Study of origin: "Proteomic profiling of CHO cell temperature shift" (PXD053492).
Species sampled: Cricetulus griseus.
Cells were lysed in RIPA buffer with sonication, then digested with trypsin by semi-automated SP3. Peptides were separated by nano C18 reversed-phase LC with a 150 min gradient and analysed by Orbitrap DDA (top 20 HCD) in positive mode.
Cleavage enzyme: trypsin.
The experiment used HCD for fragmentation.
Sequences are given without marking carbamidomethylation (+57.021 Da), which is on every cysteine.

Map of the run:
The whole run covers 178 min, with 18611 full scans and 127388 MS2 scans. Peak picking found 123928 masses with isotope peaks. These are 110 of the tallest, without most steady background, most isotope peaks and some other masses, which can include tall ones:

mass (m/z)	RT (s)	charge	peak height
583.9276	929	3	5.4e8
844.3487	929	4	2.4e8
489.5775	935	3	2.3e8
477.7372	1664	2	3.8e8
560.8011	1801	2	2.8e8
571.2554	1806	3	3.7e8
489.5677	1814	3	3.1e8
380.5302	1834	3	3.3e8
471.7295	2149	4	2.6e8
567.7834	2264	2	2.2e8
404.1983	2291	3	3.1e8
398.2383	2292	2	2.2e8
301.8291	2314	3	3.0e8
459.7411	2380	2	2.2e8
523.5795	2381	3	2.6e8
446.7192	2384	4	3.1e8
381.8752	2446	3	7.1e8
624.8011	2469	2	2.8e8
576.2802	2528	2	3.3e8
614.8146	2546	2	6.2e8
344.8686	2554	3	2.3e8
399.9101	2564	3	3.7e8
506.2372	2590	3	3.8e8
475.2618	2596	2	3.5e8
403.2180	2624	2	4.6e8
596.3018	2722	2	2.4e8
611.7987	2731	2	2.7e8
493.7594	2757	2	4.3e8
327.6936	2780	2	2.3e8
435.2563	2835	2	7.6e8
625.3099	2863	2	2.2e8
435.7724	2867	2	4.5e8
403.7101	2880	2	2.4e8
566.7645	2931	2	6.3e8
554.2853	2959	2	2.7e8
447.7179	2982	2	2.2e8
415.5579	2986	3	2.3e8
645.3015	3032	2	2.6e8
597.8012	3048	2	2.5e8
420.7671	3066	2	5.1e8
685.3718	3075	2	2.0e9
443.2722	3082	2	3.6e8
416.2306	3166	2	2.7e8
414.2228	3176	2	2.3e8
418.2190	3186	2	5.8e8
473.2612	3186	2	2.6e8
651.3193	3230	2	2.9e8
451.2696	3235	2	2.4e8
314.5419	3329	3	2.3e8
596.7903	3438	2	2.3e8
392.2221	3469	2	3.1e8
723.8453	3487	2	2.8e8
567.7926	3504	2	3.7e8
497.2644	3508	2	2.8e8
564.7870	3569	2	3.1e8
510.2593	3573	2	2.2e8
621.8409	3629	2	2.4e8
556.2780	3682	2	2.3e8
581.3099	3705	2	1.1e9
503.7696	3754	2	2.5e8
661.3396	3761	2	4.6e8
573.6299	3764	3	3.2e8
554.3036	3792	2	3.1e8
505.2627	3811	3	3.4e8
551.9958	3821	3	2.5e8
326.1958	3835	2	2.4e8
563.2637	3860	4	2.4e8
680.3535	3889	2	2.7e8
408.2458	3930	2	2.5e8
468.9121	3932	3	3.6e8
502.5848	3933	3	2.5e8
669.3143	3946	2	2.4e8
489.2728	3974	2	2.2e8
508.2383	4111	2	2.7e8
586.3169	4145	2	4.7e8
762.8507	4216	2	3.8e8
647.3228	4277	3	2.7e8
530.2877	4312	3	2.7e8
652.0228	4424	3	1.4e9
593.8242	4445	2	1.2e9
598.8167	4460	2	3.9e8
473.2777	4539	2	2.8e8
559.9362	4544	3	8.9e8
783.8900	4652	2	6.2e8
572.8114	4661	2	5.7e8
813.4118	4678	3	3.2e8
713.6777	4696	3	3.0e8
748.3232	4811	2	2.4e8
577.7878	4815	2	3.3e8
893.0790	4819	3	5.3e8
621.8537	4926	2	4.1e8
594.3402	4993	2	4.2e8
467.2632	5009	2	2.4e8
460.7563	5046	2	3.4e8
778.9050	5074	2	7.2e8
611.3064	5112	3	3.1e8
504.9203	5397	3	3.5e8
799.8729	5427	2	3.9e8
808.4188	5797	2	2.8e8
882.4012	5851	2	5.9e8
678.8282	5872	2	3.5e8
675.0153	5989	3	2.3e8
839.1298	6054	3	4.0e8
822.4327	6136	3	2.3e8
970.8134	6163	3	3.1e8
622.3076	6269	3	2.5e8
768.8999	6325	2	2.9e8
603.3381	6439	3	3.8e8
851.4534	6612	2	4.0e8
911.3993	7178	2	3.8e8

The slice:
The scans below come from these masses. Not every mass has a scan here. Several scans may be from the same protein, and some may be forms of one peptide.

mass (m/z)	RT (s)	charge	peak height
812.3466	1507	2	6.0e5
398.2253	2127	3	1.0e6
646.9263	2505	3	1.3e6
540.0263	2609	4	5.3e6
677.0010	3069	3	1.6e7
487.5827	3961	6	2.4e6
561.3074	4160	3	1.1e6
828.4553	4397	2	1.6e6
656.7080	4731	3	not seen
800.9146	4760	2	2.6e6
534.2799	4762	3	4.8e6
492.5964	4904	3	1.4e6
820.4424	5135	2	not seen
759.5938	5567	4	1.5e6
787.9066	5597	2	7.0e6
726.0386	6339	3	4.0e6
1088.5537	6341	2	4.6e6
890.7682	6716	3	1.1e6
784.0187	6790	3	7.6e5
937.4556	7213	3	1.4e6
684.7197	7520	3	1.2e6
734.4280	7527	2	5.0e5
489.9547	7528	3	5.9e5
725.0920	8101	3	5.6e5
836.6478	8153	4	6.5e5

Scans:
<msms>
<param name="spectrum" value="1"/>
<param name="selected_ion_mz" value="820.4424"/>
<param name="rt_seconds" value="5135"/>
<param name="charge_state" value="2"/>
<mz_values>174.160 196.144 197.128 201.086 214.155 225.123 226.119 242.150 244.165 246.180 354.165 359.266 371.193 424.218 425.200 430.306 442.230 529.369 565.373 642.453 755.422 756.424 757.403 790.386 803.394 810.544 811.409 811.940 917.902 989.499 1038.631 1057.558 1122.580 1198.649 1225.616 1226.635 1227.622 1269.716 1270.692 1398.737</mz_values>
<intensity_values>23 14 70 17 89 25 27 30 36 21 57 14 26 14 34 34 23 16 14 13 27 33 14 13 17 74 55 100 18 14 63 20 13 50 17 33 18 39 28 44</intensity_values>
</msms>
Matched peaks:
246.180: y2
359.266: y3
430.306: y4
529.369: y5
642.453: y6
810.544: y8
1038.631: y11
1198.649: y12
1269.716: y13
1398.737: y14
756.424: y15 2+
242.150: b2
371.193: b3
442.230: b4
225.123: b2-NH3
354.165: b3-NH3
424.218: b4-H2O
425.200: b4-NH3
214.155: a2
811.940: p-NH3 2+
201.086: int. EA
565.373: int. PALVAL
Plausible peptides:
1) QIEACGGNPALVALVK [99%]
Protein: Geranylgeranyl pyrophosphate synthase (Ggps1, G3I3T8)

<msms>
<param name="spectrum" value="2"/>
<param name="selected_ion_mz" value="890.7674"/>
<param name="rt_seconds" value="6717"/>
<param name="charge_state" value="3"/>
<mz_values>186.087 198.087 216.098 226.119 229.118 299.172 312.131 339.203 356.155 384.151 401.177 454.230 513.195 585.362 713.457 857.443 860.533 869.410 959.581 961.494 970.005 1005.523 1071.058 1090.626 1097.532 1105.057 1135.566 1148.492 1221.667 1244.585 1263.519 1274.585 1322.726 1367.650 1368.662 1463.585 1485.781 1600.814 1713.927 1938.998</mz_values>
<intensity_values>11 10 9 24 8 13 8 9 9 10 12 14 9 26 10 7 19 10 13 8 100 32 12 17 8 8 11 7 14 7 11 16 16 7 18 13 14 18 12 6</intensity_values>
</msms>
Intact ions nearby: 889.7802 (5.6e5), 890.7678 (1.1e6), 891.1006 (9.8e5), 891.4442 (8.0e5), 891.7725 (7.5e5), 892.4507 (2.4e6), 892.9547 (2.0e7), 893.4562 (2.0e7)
Matched peaks:
585.362: y5
713.457: y6
860.533: y7
959.581: y8
1090.626: y9
1221.667: y10
1322.726: y11
1485.781: y12
1600.814: y13
1713.927: y14
857.443: y14 2+
1938.998: y16
970.005: y16 2+
1005.523: y17 2+
1071.058: y18 2+
1135.566: y19 2+
216.098: b3
401.177: b5
961.494: y16-NH3 2+
198.087: b3-H2O
312.131: b4-H2O
384.151: b5-NH3
513.195: b6-NH3
186.087: int. NA
226.119: int. PQ
229.118: int. ID
339.203: int. PQI
454.230: int. PQID
Plausible peptides:
1) GGTNAEMAPQIDYTMMVFKPIVEK [99%]
Protein: RNA 3'-terminal phosphate cyclase (LOC100760159, A0A9J7F9S2)

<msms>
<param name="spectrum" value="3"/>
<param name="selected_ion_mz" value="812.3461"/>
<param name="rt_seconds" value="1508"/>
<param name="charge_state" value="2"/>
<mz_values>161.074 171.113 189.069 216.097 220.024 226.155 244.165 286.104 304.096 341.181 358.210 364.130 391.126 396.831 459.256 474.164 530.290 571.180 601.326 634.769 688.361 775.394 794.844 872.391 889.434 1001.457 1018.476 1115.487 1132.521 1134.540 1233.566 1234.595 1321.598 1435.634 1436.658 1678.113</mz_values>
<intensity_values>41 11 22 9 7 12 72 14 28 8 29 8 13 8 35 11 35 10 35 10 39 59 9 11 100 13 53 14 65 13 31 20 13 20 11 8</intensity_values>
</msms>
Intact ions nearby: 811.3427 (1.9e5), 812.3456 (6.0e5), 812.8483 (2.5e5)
Matched peaks:
244.165: y2
358.210: y3
459.256: y4
530.290: y5
601.326: y6
688.361: y7
775.394: y8
889.434: y9
1018.476: y10
1132.521: y11
1233.566: y12
1435.634: y14
189.069: b2
304.096: b3
391.126: b4
226.155: y2-H2O
341.181: y3-NH3
1001.457: y10-NH3
1115.487: y11-NH3
474.164: b5-H2O
161.074: a2
216.097: int. TN
Plausible peptides:
1) GMDSTNENSSAATNPK [99%]
Protein: RRP15-like protein (I79_000094, G3GRE9)

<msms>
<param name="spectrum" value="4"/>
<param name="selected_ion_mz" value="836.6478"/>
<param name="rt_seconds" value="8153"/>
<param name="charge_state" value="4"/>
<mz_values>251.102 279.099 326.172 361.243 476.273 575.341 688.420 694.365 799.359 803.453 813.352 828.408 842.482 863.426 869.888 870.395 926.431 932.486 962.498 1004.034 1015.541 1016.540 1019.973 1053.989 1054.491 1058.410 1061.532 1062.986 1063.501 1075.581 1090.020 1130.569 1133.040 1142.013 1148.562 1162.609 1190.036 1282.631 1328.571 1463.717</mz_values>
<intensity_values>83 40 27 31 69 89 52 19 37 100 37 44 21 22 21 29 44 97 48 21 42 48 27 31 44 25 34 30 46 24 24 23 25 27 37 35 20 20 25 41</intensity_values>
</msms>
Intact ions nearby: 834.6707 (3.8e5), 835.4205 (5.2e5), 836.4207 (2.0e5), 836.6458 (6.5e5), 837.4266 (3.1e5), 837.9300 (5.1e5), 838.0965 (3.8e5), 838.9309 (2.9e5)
Matched peaks:
361.243: y3
476.273: y4
575.341: y5
688.420: y6
803.453: y7
932.486: y8
1061.532: y9
1148.562: y10
279.099: b2
1058.410: b8
813.352: b13 2+
869.888: b14 2+
926.431: b15 2+
1062.986: b17 2+
1142.013: b19 2+
1328.571: b22 2+
1130.569: y10-H2O
1053.989: b17-H2O 2+
1054.491: b17-NH3 2+
1133.040: b19-H2O 2+
251.102: a2
870.395: b14 2+ isotope
Plausible peptides:
1) DYFDEMKEYGPIHILWSASEEDLVDTLK [99%]
Protein: Sorting nexin-7 (H671_1g2680, A0A061IJP7)

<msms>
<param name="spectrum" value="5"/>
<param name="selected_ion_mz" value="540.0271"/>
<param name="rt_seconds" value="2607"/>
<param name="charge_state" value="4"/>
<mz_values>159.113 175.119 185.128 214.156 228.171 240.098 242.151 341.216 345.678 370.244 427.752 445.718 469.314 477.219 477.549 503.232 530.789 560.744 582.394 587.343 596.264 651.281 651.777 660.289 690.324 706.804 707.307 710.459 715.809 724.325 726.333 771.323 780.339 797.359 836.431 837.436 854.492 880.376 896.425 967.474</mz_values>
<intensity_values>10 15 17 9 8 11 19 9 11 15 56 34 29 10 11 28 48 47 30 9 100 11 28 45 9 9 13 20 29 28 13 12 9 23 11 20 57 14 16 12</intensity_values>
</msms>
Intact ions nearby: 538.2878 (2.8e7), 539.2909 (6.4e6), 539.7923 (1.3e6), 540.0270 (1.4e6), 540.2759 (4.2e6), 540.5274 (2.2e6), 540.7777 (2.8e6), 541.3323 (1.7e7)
Matched peaks:
175.119: y1
345.678: y5 2+
445.718: y7 2+
503.232: y8 2+
560.744: y9 2+
596.264: y10 2+
660.289: y11 2+
724.325: y12 2+
370.244: b3
469.314: b4
582.394: b5
710.459: b6
651.281: y11-H2O 2+
651.777: y11-NH3 2+
715.809: y12-NH3 2+
214.156: int. IQ-CO
242.151: int. IQ
341.216: int. IQV
Plausible peptides:
1) KIQVLQQQADDAEERTER [99%]
Protein: Tropomyosin alpha-3 chain (I79_008041, G3HC01)

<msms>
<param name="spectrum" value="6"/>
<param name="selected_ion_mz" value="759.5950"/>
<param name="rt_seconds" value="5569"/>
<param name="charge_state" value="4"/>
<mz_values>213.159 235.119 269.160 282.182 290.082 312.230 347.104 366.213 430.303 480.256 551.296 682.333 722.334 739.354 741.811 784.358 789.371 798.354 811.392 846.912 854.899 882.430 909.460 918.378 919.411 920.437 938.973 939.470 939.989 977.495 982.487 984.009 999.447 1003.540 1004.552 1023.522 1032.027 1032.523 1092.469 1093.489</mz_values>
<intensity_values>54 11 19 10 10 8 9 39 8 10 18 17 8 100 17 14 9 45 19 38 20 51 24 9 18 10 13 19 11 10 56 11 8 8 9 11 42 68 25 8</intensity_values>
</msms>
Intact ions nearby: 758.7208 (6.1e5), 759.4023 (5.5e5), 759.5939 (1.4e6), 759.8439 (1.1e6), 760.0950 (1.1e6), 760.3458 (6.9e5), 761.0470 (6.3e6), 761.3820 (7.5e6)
Matched peaks:
269.160: y2
366.213: y3
480.256: y4
551.296: y5
682.333: y6
739.354: y7
909.460: y9
741.811: b13 2+
798.354: b14 2+
854.899: b15 2+
919.411: b16 2+
1092.469: b19 2+
722.334: y7-NH3
235.119: int. PH
290.082: int. EC
347.104: int. CEG
Plausible peptides:
1) KSEEEEDASKDAYIIECEGIGMANPHL [99%]
Protein: RNA 3'-terminal phosphate cyclase (LOC100760159, A0A9J7F9S2)

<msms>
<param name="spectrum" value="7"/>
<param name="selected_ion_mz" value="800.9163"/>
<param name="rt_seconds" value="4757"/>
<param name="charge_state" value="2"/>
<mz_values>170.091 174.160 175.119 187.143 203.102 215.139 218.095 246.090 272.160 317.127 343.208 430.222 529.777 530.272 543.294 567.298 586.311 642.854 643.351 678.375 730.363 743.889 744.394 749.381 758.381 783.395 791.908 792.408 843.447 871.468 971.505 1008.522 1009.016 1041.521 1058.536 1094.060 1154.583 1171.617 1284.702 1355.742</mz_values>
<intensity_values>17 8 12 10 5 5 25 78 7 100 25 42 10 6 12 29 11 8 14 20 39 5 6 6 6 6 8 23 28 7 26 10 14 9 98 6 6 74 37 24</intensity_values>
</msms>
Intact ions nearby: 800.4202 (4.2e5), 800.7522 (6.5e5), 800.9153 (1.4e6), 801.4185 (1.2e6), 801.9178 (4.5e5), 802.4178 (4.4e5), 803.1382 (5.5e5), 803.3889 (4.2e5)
Matched peaks:
175.119: y1
343.208: y3
567.298: y5
730.363: y6
843.447: y7
971.505: y8
1058.536: y9
529.777: y9 2+
1171.617: y10
1284.702: y11
642.854: y11 2+
1355.742: y12
678.375: y12 2+
743.889: y13 2+
246.090: b2
317.127: b3
543.294: b5
758.381: b7
871.468: b8
218.095: a2
791.908: p-H2O 2+
792.408: p-NH3 2+
744.394: y13 2+ isotope
Plausible peptides:
1) NMALLSQLYHSPAR [99%]
Protein: ELAV-like protein (Elavl1, A0A8C2M8M9)

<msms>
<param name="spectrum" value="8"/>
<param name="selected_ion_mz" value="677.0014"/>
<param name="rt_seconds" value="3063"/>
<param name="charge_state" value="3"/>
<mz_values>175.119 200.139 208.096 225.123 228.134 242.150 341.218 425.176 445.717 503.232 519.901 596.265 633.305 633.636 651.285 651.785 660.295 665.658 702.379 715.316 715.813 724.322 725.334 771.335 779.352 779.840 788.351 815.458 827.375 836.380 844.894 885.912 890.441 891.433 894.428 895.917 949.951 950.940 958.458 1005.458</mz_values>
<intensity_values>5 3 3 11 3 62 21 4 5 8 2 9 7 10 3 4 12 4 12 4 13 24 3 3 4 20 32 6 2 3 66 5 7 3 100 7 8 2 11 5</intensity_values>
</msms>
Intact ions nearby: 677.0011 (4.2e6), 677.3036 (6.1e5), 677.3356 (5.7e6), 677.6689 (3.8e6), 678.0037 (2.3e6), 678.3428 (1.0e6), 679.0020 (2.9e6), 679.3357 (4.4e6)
Against scan 5, the neutral mass is about 128.10 Da lighter. Recurring here: that scan's y1, y7 2+, y8 2+, y10 2+, y11 2+ and y12 2+. Moved by the same mass: that scan's b3 to 242.150 (b2 here), b4 to 341.218 (b3 here).
Matched peaks:
175.119: y1
445.717: y7 2+
1005.458: y8
503.232: y8 2+
596.265: y10 2+
660.295: y11 2+
724.322: y12 2+
788.351: y13 2+
844.894: y14 2+
894.428: y15 2+
958.458: y16 2+
242.150: b2
341.218: b3
651.285: y11-H2O 2+
651.785: y11-NH3 2+
715.316: y12-H2O 2+
715.813: y12-NH3 2+
779.352: y13-H2O 2+
779.840: y13-NH3 2+
836.380: y14-NH3 2+
885.912: y15-NH3 2+
949.951: y16-NH3 2+
225.123: b2-NH3
200.139: int. QV-CO
228.134: int. QV
Plausible peptides:
1) IQVLQQQADDAEERTER [99%]
Protein: Tropomyosin alpha-3 chain (I79_008041, G3HC01)

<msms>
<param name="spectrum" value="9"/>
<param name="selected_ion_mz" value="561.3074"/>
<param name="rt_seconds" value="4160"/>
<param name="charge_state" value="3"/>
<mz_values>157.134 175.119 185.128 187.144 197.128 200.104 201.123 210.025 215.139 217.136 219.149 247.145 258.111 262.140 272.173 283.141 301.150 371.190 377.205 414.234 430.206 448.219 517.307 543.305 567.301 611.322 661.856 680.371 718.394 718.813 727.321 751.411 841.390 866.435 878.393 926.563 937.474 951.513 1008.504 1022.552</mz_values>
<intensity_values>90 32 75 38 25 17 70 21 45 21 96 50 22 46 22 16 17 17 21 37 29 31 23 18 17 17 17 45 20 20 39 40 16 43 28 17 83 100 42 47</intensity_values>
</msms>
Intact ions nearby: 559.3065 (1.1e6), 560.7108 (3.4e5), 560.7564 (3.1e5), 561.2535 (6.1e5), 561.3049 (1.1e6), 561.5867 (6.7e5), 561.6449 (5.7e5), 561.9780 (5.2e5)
Matched peaks:
951.513: y8
1022.552: y9
611.322: y11 2+
661.856: y12 2+
718.394: y13 2+
247.145: b2
567.301: y10-NH3 2+
219.149: a2
283.141: int. TAQ-H2O
301.150: int. TAQ
414.234: int. LTAQ
Plausible peptides:
1) VFLTAQAPELSSYKK [90%]
Protein: Sorting nexin-7 (H671_1g2680, A0A061IJP7)
Likely co-fragmented peptide: LAADAGTFLSR (2+), giving y1 175.119, b2 185.128, b4 371.190, y6 680.371, y7 751.411, y8 866.435, y9 937.474

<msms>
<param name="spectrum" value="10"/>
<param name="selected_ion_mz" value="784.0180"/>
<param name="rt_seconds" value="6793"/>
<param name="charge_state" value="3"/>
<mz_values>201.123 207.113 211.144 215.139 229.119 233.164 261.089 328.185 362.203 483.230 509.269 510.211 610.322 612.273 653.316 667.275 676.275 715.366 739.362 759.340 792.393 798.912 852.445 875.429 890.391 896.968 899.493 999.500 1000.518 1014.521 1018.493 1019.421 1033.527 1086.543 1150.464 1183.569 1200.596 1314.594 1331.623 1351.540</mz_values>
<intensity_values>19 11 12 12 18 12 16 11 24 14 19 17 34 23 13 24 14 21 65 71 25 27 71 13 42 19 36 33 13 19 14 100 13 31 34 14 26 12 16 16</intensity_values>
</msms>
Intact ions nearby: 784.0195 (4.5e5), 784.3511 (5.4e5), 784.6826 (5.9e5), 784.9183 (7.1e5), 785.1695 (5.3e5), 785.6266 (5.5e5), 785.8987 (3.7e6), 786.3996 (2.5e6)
Matched peaks:
362.203: y3
509.269: y4
610.322: y5
739.362: y6
852.445: y7
999.500: y8
1086.543: y9
1200.596: y10
1331.623: y11
483.230: b4
612.273: b5
759.340: b6
890.391: b7
1019.421: b8
510.211: b8 2+
1150.464: b9
1351.540: b11
676.275: b11 2+
1183.569: y10-NH3
1314.594: y11-NH3
667.275: b11-H2O 2+
261.089: int. ME
Plausible peptides:
1) NRPDEFMEMNSFIETFSQK [99%]
Protein: Sorting nexin-7 (H671_1g2680, A0A061IJP7)

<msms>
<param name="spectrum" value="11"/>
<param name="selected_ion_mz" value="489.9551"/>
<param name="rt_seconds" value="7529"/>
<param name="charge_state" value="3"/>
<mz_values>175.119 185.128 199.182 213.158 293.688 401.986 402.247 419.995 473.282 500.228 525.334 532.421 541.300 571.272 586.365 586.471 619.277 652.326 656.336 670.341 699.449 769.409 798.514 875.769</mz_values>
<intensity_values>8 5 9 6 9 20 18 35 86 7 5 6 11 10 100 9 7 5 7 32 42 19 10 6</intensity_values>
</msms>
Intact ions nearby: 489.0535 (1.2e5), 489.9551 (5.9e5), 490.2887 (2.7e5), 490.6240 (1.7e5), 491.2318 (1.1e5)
Matched peaks:
175.119: y1
402.247: y3
473.282: y4
586.365: y5
293.688: y5 2+
699.449: y6
798.514: y7
541.300: b6
670.341: b7
769.409: b8
652.326: b7-H2O
185.128: int. LA
213.158: int. VL
Plausible peptides:
1) VGIEAAEVLLANLR [99%]
Protein: RNA 3'-terminal phosphate cyclase (LOC100760159, A0A9J7F9S2)

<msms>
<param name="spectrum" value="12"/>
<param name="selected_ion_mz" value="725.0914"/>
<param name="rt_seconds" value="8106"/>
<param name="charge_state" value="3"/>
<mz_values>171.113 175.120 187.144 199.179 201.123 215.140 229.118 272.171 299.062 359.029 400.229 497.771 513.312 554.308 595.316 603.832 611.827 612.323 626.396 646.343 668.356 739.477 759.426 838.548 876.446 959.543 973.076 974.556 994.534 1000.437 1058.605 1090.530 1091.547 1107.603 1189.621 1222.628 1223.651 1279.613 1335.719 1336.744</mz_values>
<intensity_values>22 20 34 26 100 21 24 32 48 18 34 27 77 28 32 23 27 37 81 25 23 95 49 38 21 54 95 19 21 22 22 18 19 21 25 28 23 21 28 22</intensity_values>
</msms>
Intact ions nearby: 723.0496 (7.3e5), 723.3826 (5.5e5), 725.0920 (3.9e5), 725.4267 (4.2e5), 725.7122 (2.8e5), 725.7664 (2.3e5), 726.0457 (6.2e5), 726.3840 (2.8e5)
Matched peaks:
175.120: y1
272.171: y2
400.229: y3
513.312: y4
626.396: y5
739.477: y6
838.548: y7
973.076: y17 2+
229.118: b2
1222.628: b11
611.827: b11 2+
1335.719: b12
668.356: b12 2+
201.123: a2
171.113: int. IG
612.323: b11 2+ isotope
Plausible peptides:
1) DIPLLDRDNIGLVLLLQPR [99%]
Protein: Angel homolog 2 (Angel2, A0A8C2QPL6)

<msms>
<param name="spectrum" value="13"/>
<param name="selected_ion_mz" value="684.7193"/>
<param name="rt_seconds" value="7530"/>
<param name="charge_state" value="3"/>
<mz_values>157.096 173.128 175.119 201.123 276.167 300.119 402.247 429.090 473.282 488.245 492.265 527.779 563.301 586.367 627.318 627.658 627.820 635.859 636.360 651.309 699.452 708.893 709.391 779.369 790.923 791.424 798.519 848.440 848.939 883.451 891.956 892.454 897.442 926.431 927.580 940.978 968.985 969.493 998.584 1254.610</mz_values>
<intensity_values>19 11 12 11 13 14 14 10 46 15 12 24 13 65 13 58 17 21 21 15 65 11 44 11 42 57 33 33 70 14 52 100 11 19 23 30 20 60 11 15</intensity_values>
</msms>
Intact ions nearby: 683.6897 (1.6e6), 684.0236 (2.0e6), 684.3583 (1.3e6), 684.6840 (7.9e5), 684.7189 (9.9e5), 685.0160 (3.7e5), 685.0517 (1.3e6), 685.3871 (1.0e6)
Against scan 11, this peptide measures about 584.29 Da heavier. The peaks in common include scan 11's y1, y3, y4, y5, y6 and y7. Moved by the same mass: that scan's b7 to 1254.610 (b13 here).
Matched peaks:
175.119: y1
402.247: y3
473.282: y4
586.367: y5
699.452: y6
798.519: y7
998.584: y9
157.096: b2
492.265: b10 2+
527.779: b11 2+
563.301: b12 2+
1254.610: b13
627.820: b13 2+
Plausible peptides:
1) GVNADKVGIEAAEVLLANLR [99%]
Protein: RNA 3'-terminal phosphate cyclase (LOC100760159, A0A9J7F9S2)

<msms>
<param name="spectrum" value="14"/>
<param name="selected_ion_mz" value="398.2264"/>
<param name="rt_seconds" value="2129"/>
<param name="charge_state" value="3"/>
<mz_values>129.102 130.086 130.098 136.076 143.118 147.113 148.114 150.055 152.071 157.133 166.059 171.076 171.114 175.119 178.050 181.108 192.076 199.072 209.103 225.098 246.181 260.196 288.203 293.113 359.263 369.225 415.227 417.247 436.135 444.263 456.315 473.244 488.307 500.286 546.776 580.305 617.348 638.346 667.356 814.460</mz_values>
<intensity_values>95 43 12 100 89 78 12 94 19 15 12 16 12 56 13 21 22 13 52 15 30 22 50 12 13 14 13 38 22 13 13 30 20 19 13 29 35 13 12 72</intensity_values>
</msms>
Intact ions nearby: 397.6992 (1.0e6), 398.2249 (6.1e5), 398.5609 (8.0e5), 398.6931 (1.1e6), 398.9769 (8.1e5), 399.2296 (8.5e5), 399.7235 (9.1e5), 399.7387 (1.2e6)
Matched peaks:
147.113: y1
260.196: y2
359.263: y3
456.315: y4
814.460: y8
171.114: b2
129.102: y1-H2O
130.086: y1-NH3
143.118: a2
148.114: y1 isotope
Plausible peptides:
1) GLAHPSSSPVLK [99%]
Protein: Protein Wiz (Wiz, A0A9J7G5M5)

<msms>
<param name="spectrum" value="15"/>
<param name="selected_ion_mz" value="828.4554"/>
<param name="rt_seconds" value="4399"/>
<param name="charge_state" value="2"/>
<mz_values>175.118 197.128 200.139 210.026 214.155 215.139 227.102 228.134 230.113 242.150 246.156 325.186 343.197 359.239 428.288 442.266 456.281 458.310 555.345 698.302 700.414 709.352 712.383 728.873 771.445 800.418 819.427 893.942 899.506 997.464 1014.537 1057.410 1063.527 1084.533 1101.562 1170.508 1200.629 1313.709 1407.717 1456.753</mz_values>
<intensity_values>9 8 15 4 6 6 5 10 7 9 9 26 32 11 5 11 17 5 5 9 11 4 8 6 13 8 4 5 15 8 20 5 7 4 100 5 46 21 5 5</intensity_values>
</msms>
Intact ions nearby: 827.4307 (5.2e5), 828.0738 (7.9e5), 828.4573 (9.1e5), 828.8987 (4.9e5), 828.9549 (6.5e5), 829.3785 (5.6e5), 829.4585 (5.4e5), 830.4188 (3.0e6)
Matched peaks:
175.118: y1
246.156: y2
359.239: y3
458.310: y4
700.414: y6
771.445: y7
899.506: y8
1014.537: y9
1101.562: y10
1200.629: y11
1313.709: y12
215.139: b2
343.197: b3
456.281: b4
555.345: b5
1084.533: y10-NH3
712.383: y13-H2O 2+
197.128: b2-H2O
325.186: b3-H2O
428.288: a4
200.139: int. QV-CO
214.155: int. QL-CO
228.134: int. QV
230.113: int. TQ
242.150: int. QL
442.266: int. TQLV
Plausible peptides:
1) ITQLVSDQANQVLAR [99%]
Protein: Kinesin-like protein KIF21A (H671_2g5680, A0A061IJS3)

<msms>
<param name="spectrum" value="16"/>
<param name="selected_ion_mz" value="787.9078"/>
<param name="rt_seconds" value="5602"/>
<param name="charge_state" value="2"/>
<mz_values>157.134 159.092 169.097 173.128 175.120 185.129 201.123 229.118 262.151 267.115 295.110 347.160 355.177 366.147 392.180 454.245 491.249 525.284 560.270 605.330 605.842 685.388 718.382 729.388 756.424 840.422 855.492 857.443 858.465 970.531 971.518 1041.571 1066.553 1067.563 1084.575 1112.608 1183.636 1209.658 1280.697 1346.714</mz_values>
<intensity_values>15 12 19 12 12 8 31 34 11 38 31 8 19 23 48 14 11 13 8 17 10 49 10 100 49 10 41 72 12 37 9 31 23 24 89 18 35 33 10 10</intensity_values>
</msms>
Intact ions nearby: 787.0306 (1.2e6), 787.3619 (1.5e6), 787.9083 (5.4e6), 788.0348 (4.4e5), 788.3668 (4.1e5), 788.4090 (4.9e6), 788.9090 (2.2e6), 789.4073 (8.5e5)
Matched peaks:
175.120: y1
262.151: y2
729.388: y6
857.443: y7
970.531: y8
1084.575: y9
1183.636: y10
1346.714: y11
229.118: b2
392.180: b3
491.249: b4
718.382: b6
840.422: y7-NH3
1066.553: y9-H2O
1067.563: y9-NH3
201.123: a2
Plausible peptides:
1) DLYVNIQPLQESR [99%]
Protein: RNA 3'-terminal phosphate cyclase (LOC100760159, A0A9J7F9S2)
Likely co-fragmented peptide: MYAPAWVAPEALQK (2+), giving b2 295.110, b3 366.147, y6 685.388, y7 756.424, y8 855.492, y9 1041.571, y10 1112.608, y11 1209.658, y12 1280.697

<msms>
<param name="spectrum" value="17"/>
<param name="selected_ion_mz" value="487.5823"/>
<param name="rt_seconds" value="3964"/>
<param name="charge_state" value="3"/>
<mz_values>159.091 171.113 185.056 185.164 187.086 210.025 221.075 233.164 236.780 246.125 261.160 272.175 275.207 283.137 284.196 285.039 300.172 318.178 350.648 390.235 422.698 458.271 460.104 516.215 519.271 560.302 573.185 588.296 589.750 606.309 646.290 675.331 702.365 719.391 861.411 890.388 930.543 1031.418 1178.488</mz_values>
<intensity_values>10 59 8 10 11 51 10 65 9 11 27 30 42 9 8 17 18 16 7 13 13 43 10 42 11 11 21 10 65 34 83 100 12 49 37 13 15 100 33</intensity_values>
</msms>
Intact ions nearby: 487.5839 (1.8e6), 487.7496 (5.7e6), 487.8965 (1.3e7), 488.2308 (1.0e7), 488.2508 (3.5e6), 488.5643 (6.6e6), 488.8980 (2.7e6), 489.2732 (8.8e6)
Matched peaks: no assignments
Plausible peptides: no confident match

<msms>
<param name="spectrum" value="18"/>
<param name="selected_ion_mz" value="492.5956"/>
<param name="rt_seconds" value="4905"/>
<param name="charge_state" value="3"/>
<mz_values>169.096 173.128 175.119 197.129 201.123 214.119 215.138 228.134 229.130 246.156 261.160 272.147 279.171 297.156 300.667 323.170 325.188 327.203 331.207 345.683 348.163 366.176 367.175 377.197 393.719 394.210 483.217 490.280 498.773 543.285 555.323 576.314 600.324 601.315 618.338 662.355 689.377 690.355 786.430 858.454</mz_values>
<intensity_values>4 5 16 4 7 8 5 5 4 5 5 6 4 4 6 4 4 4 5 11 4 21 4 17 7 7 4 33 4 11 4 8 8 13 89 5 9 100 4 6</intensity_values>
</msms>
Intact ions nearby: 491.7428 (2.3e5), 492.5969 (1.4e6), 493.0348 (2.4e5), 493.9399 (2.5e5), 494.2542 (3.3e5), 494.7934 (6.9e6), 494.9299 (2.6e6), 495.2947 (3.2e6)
Matched peaks:
175.119: y1
246.156: y2
377.197: y3
490.280: y4
618.338: y5
689.377: y6
786.430: y7
393.719: y7 2+
366.176: b3
576.314: b5
690.355: b6
345.683: b6 2+
394.210: b7 2+
858.454: b8
229.130: y2-NH3
601.315: y5-NH3
498.773: y9-NH3 2+
348.163: b3-H2O
201.123: a2
169.096: int. PA
228.134: int. IN
297.156: int. PAQ
325.188: int. PIN
Plausible peptides:
1) DIHPINPAQLMAR [99%]
Protein: Putative MLN64 domain like protein (H671_3g8581, A0A061IG51)

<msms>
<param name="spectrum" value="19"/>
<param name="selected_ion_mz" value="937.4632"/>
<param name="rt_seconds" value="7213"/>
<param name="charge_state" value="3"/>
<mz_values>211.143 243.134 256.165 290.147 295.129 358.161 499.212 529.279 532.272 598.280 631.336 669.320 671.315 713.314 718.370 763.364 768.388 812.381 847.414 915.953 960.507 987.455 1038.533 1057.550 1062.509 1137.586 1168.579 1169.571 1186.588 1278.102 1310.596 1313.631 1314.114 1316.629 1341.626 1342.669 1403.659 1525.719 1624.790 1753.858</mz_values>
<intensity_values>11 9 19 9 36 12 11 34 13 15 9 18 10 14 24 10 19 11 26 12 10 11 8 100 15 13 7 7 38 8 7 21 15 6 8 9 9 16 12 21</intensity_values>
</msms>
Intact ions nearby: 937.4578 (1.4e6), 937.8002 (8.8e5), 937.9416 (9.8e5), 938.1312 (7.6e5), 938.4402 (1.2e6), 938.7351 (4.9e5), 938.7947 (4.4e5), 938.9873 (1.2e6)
Matched peaks:
290.147: y2
532.272: y4
631.336: y5
718.370: y6
847.414: y7
960.507: y8
1057.550: y9
529.279: y9 2+
1186.588: y10
1342.669: y12
1278.102: y23 2+
1313.631: y24 2+
256.165: b3
1038.533: b10
1137.586: b11
1525.719: b15
763.364: b15 2+
1624.790: b16
1753.858: b17
1168.579: y10-H2O
1169.571: y10-NH3
211.143: int. PL
243.134: int. LE
358.161: int. LED
Plausible peptides:
1) AIAFADQLHAVDTDGVEPLESVLEDR [99%]
Protein: Glutamyl-tRNA(Gln) amidotransferase subunit C, mitochondrial (LOC100762845, A0A9J7GUK7)

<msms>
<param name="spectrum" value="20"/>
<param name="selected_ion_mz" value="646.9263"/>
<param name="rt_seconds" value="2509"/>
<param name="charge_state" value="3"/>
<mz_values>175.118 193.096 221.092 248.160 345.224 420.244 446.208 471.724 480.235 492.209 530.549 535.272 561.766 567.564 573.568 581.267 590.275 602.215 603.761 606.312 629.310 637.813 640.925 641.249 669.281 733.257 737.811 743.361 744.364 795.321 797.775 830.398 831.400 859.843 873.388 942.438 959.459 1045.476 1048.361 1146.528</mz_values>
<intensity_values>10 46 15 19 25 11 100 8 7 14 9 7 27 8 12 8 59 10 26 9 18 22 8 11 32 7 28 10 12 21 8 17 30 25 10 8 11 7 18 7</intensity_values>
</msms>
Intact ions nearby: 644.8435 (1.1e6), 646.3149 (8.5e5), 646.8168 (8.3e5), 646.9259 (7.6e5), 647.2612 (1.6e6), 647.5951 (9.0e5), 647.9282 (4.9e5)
Matched peaks:
175.118: y1
345.224: y3
446.208: y7 2+
603.761: y10 2+
669.281: y11 2+
737.811: y12 2+
795.321: y13 2+
530.549: y13 3+
859.843: y14 2+
573.568: y14 3+
221.092: b2
602.215: b5
733.257: b6
1048.361: b9
797.775: b13 2+
873.388: y7-H2O
193.096: a2
640.925: p-H2O 3+
641.249: p-NH3 3+
Plausible peptides:
1) GYEDHMAEDCRDDIGR [99%]
Protein: ELAV-like protein (Elavl1, A0A8C2M8M9)

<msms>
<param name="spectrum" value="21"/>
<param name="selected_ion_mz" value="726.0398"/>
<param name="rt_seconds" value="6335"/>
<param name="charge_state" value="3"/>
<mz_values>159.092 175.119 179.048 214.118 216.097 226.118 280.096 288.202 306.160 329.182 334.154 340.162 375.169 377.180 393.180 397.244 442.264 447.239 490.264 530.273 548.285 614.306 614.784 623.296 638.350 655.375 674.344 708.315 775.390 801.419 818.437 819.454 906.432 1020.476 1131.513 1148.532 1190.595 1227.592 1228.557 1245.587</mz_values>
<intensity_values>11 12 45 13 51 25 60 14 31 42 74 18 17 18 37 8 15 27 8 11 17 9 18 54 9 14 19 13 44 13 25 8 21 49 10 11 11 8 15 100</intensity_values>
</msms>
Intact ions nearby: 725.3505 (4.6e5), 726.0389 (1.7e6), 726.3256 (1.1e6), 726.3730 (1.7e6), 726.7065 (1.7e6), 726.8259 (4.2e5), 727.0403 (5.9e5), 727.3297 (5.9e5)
Matched peaks:
175.119: y1
288.202: y2
674.344: y5
775.390: y6
906.432: y7
1020.476: y8
1148.532: y9
1245.587: y10
623.296: y10 2+
216.097: b2
329.182: b3
442.264: b4
655.375: b6
818.437: b7
1131.513: y9-NH3
1228.557: y10-NH3
614.784: y10-NH3 2+
638.350: b6-NH3
801.419: b7-NH3
214.118: int. VN
226.118: int. PQ
340.162: int. PQN
377.180: int. VNY
490.264: int. IVNY
Plausible peptides:
1) TNLIVNYLPQNMTQEELR [99%]
Protein: ELAV-like protein (Elavl1, A0A8C2M8M9)

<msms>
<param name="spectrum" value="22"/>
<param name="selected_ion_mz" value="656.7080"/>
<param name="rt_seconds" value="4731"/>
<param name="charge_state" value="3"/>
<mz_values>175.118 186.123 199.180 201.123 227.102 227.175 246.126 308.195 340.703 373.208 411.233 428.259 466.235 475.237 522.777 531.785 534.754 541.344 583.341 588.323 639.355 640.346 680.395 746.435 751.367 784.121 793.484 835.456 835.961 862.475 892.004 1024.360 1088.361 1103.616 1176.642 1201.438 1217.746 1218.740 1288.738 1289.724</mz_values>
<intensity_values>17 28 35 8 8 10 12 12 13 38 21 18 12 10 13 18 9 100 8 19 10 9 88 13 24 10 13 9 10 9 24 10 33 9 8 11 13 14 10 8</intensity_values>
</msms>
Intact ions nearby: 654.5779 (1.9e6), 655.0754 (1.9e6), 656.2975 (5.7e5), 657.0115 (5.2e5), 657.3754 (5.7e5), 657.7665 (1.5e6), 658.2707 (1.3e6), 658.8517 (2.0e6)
Matched peaks:
373.208: y3
583.341: y5
680.395: y6
340.703: y6 2+
793.484: y7
1217.746: y11
835.456: y15 2+
892.004: y16 2+
186.123: b2
751.367: b7
475.237: b9 2+
531.785: b10 2+
588.323: b11 2+
1288.738: b12
466.235: b9-H2O 2+
522.777: b10-H2O 2+
199.180: int. LI-CO
227.102: int. PE
227.175: int. LI
308.195: int. IPP
835.961: y15 2+ isotope
1218.740: y11 isotope
Plausible peptides:
1) GKLEDAHPTLIIPPLPEK [99%]
Protein: Sorting nexin-7 (H671_1g2680, A0A061IJP7)

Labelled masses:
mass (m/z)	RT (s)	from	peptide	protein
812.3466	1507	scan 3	GMDSTNENSSAATNPK	RRP15-like protein (G3GRE9)
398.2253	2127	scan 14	GLAHPSSSPVLK	Wiz
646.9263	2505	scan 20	GYEDHMAEDCRDDIGR	Elavl1
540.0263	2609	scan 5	KIQVLQQQADDAEERTER	Tropomyosin alpha-3 chain (G3HC01)
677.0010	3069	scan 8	IQVLQQQADDAEERTER	Tropomyosin alpha-3 chain (G3HC01)
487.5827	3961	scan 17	unknown	-
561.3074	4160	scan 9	VFLTAQAPELSSYKK	Sorting nexin-7 (A0A061IJP7)
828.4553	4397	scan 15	ITQLVSDQANQVLAR	Kinesin-like protein KIF21A (A0A061IJS3)
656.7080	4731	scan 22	GKLEDAHPTLIIPPLPEK	Sorting nexin-7 (A0A061IJP7)
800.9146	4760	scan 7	NMALLSQLYHSPAR	Elavl1
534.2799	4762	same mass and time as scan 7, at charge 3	NMALLSQLYHSPAR	Elavl1
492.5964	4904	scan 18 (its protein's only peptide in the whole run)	DIHPINPAQLMAR	Putative MLN64 domain like protein (A0A061IG51) (rests on one peptide)
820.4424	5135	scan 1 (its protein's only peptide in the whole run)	QIEACGGNPALVALVK	Ggps1 (rests on one peptide)
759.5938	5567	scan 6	KSEEEEDASKDAYIIECEGIGMANPHL	RNA 3'-terminal phosphate cyclase (A0A9J7F9S2)
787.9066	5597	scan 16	DLYVNIQPLQESR	RNA 3'-terminal phosphate cyclase (A0A9J7F9S2)
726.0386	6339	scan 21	TNLIVNYLPQNMTQEELR	Elavl1
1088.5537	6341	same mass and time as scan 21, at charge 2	TNLIVNYLPQNMTQEELR	Elavl1
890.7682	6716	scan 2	GGTNAEMAPQIDYTMMVFKPIVEK	RNA 3'-terminal phosphate cyclase (A0A9J7F9S2)
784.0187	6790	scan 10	NRPDEFMEMNSFIETFSQK	Sorting nexin-7 (A0A061IJP7)
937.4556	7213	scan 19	AIAFADQLHAVDTDGVEPLESVLEDR	Glutamyl-tRNA(Gln) amidotransferase subunit C, mitochondrial (A0A9J7GUK7)
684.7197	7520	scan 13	GVNADKVGIEAAEVLLANLR	RNA 3'-terminal phosphate cyclase (A0A9J7F9S2)
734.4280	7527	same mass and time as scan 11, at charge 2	VGIEAAEVLLANLR	RNA 3'-terminal phosphate cyclase (A0A9J7F9S2)
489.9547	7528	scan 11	VGIEAAEVLLANLR	RNA 3'-terminal phosphate cyclase (A0A9J7F9S2)
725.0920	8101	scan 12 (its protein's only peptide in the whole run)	DIPLLDRDNIGLVLLLQPR	Angel2 (rests on one peptide)
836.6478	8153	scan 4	DYFDEMKEYGPIHILWSASEEDLVDTLK	Sorting nexin-7 (A0A061IJP7)

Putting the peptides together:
- Scans 2, 6, 11, 13 and 16: 5 peptides of RNA 3'-terminal phosphate cyclase (LOC100760159, A0A9J7F9S2). These scans cover residues 123-146, 224-236, 267-286 and 340-366 of its 366 residues.
- Scans 4, 9, 10 and 22: 4 peptides of Sorting nexin-7 (H671_1g2680, A0A061IJP7). These scans cover residues 213-230, 273-287, 312-330 and 347-374 of its 518 residues.
- Scans 5 and 8: 2 peptides of Tropomyosin alpha-3 chain (I79_008041, G3HC01). These scans cover residues 13-30 of its 305 residues.
- Scans 7, 20 and 21: 3 peptides of ELAV-like protein (Elavl1, A0A8C2M8M9). These scans cover residues 4-37 and 192-205 of its 326 residues.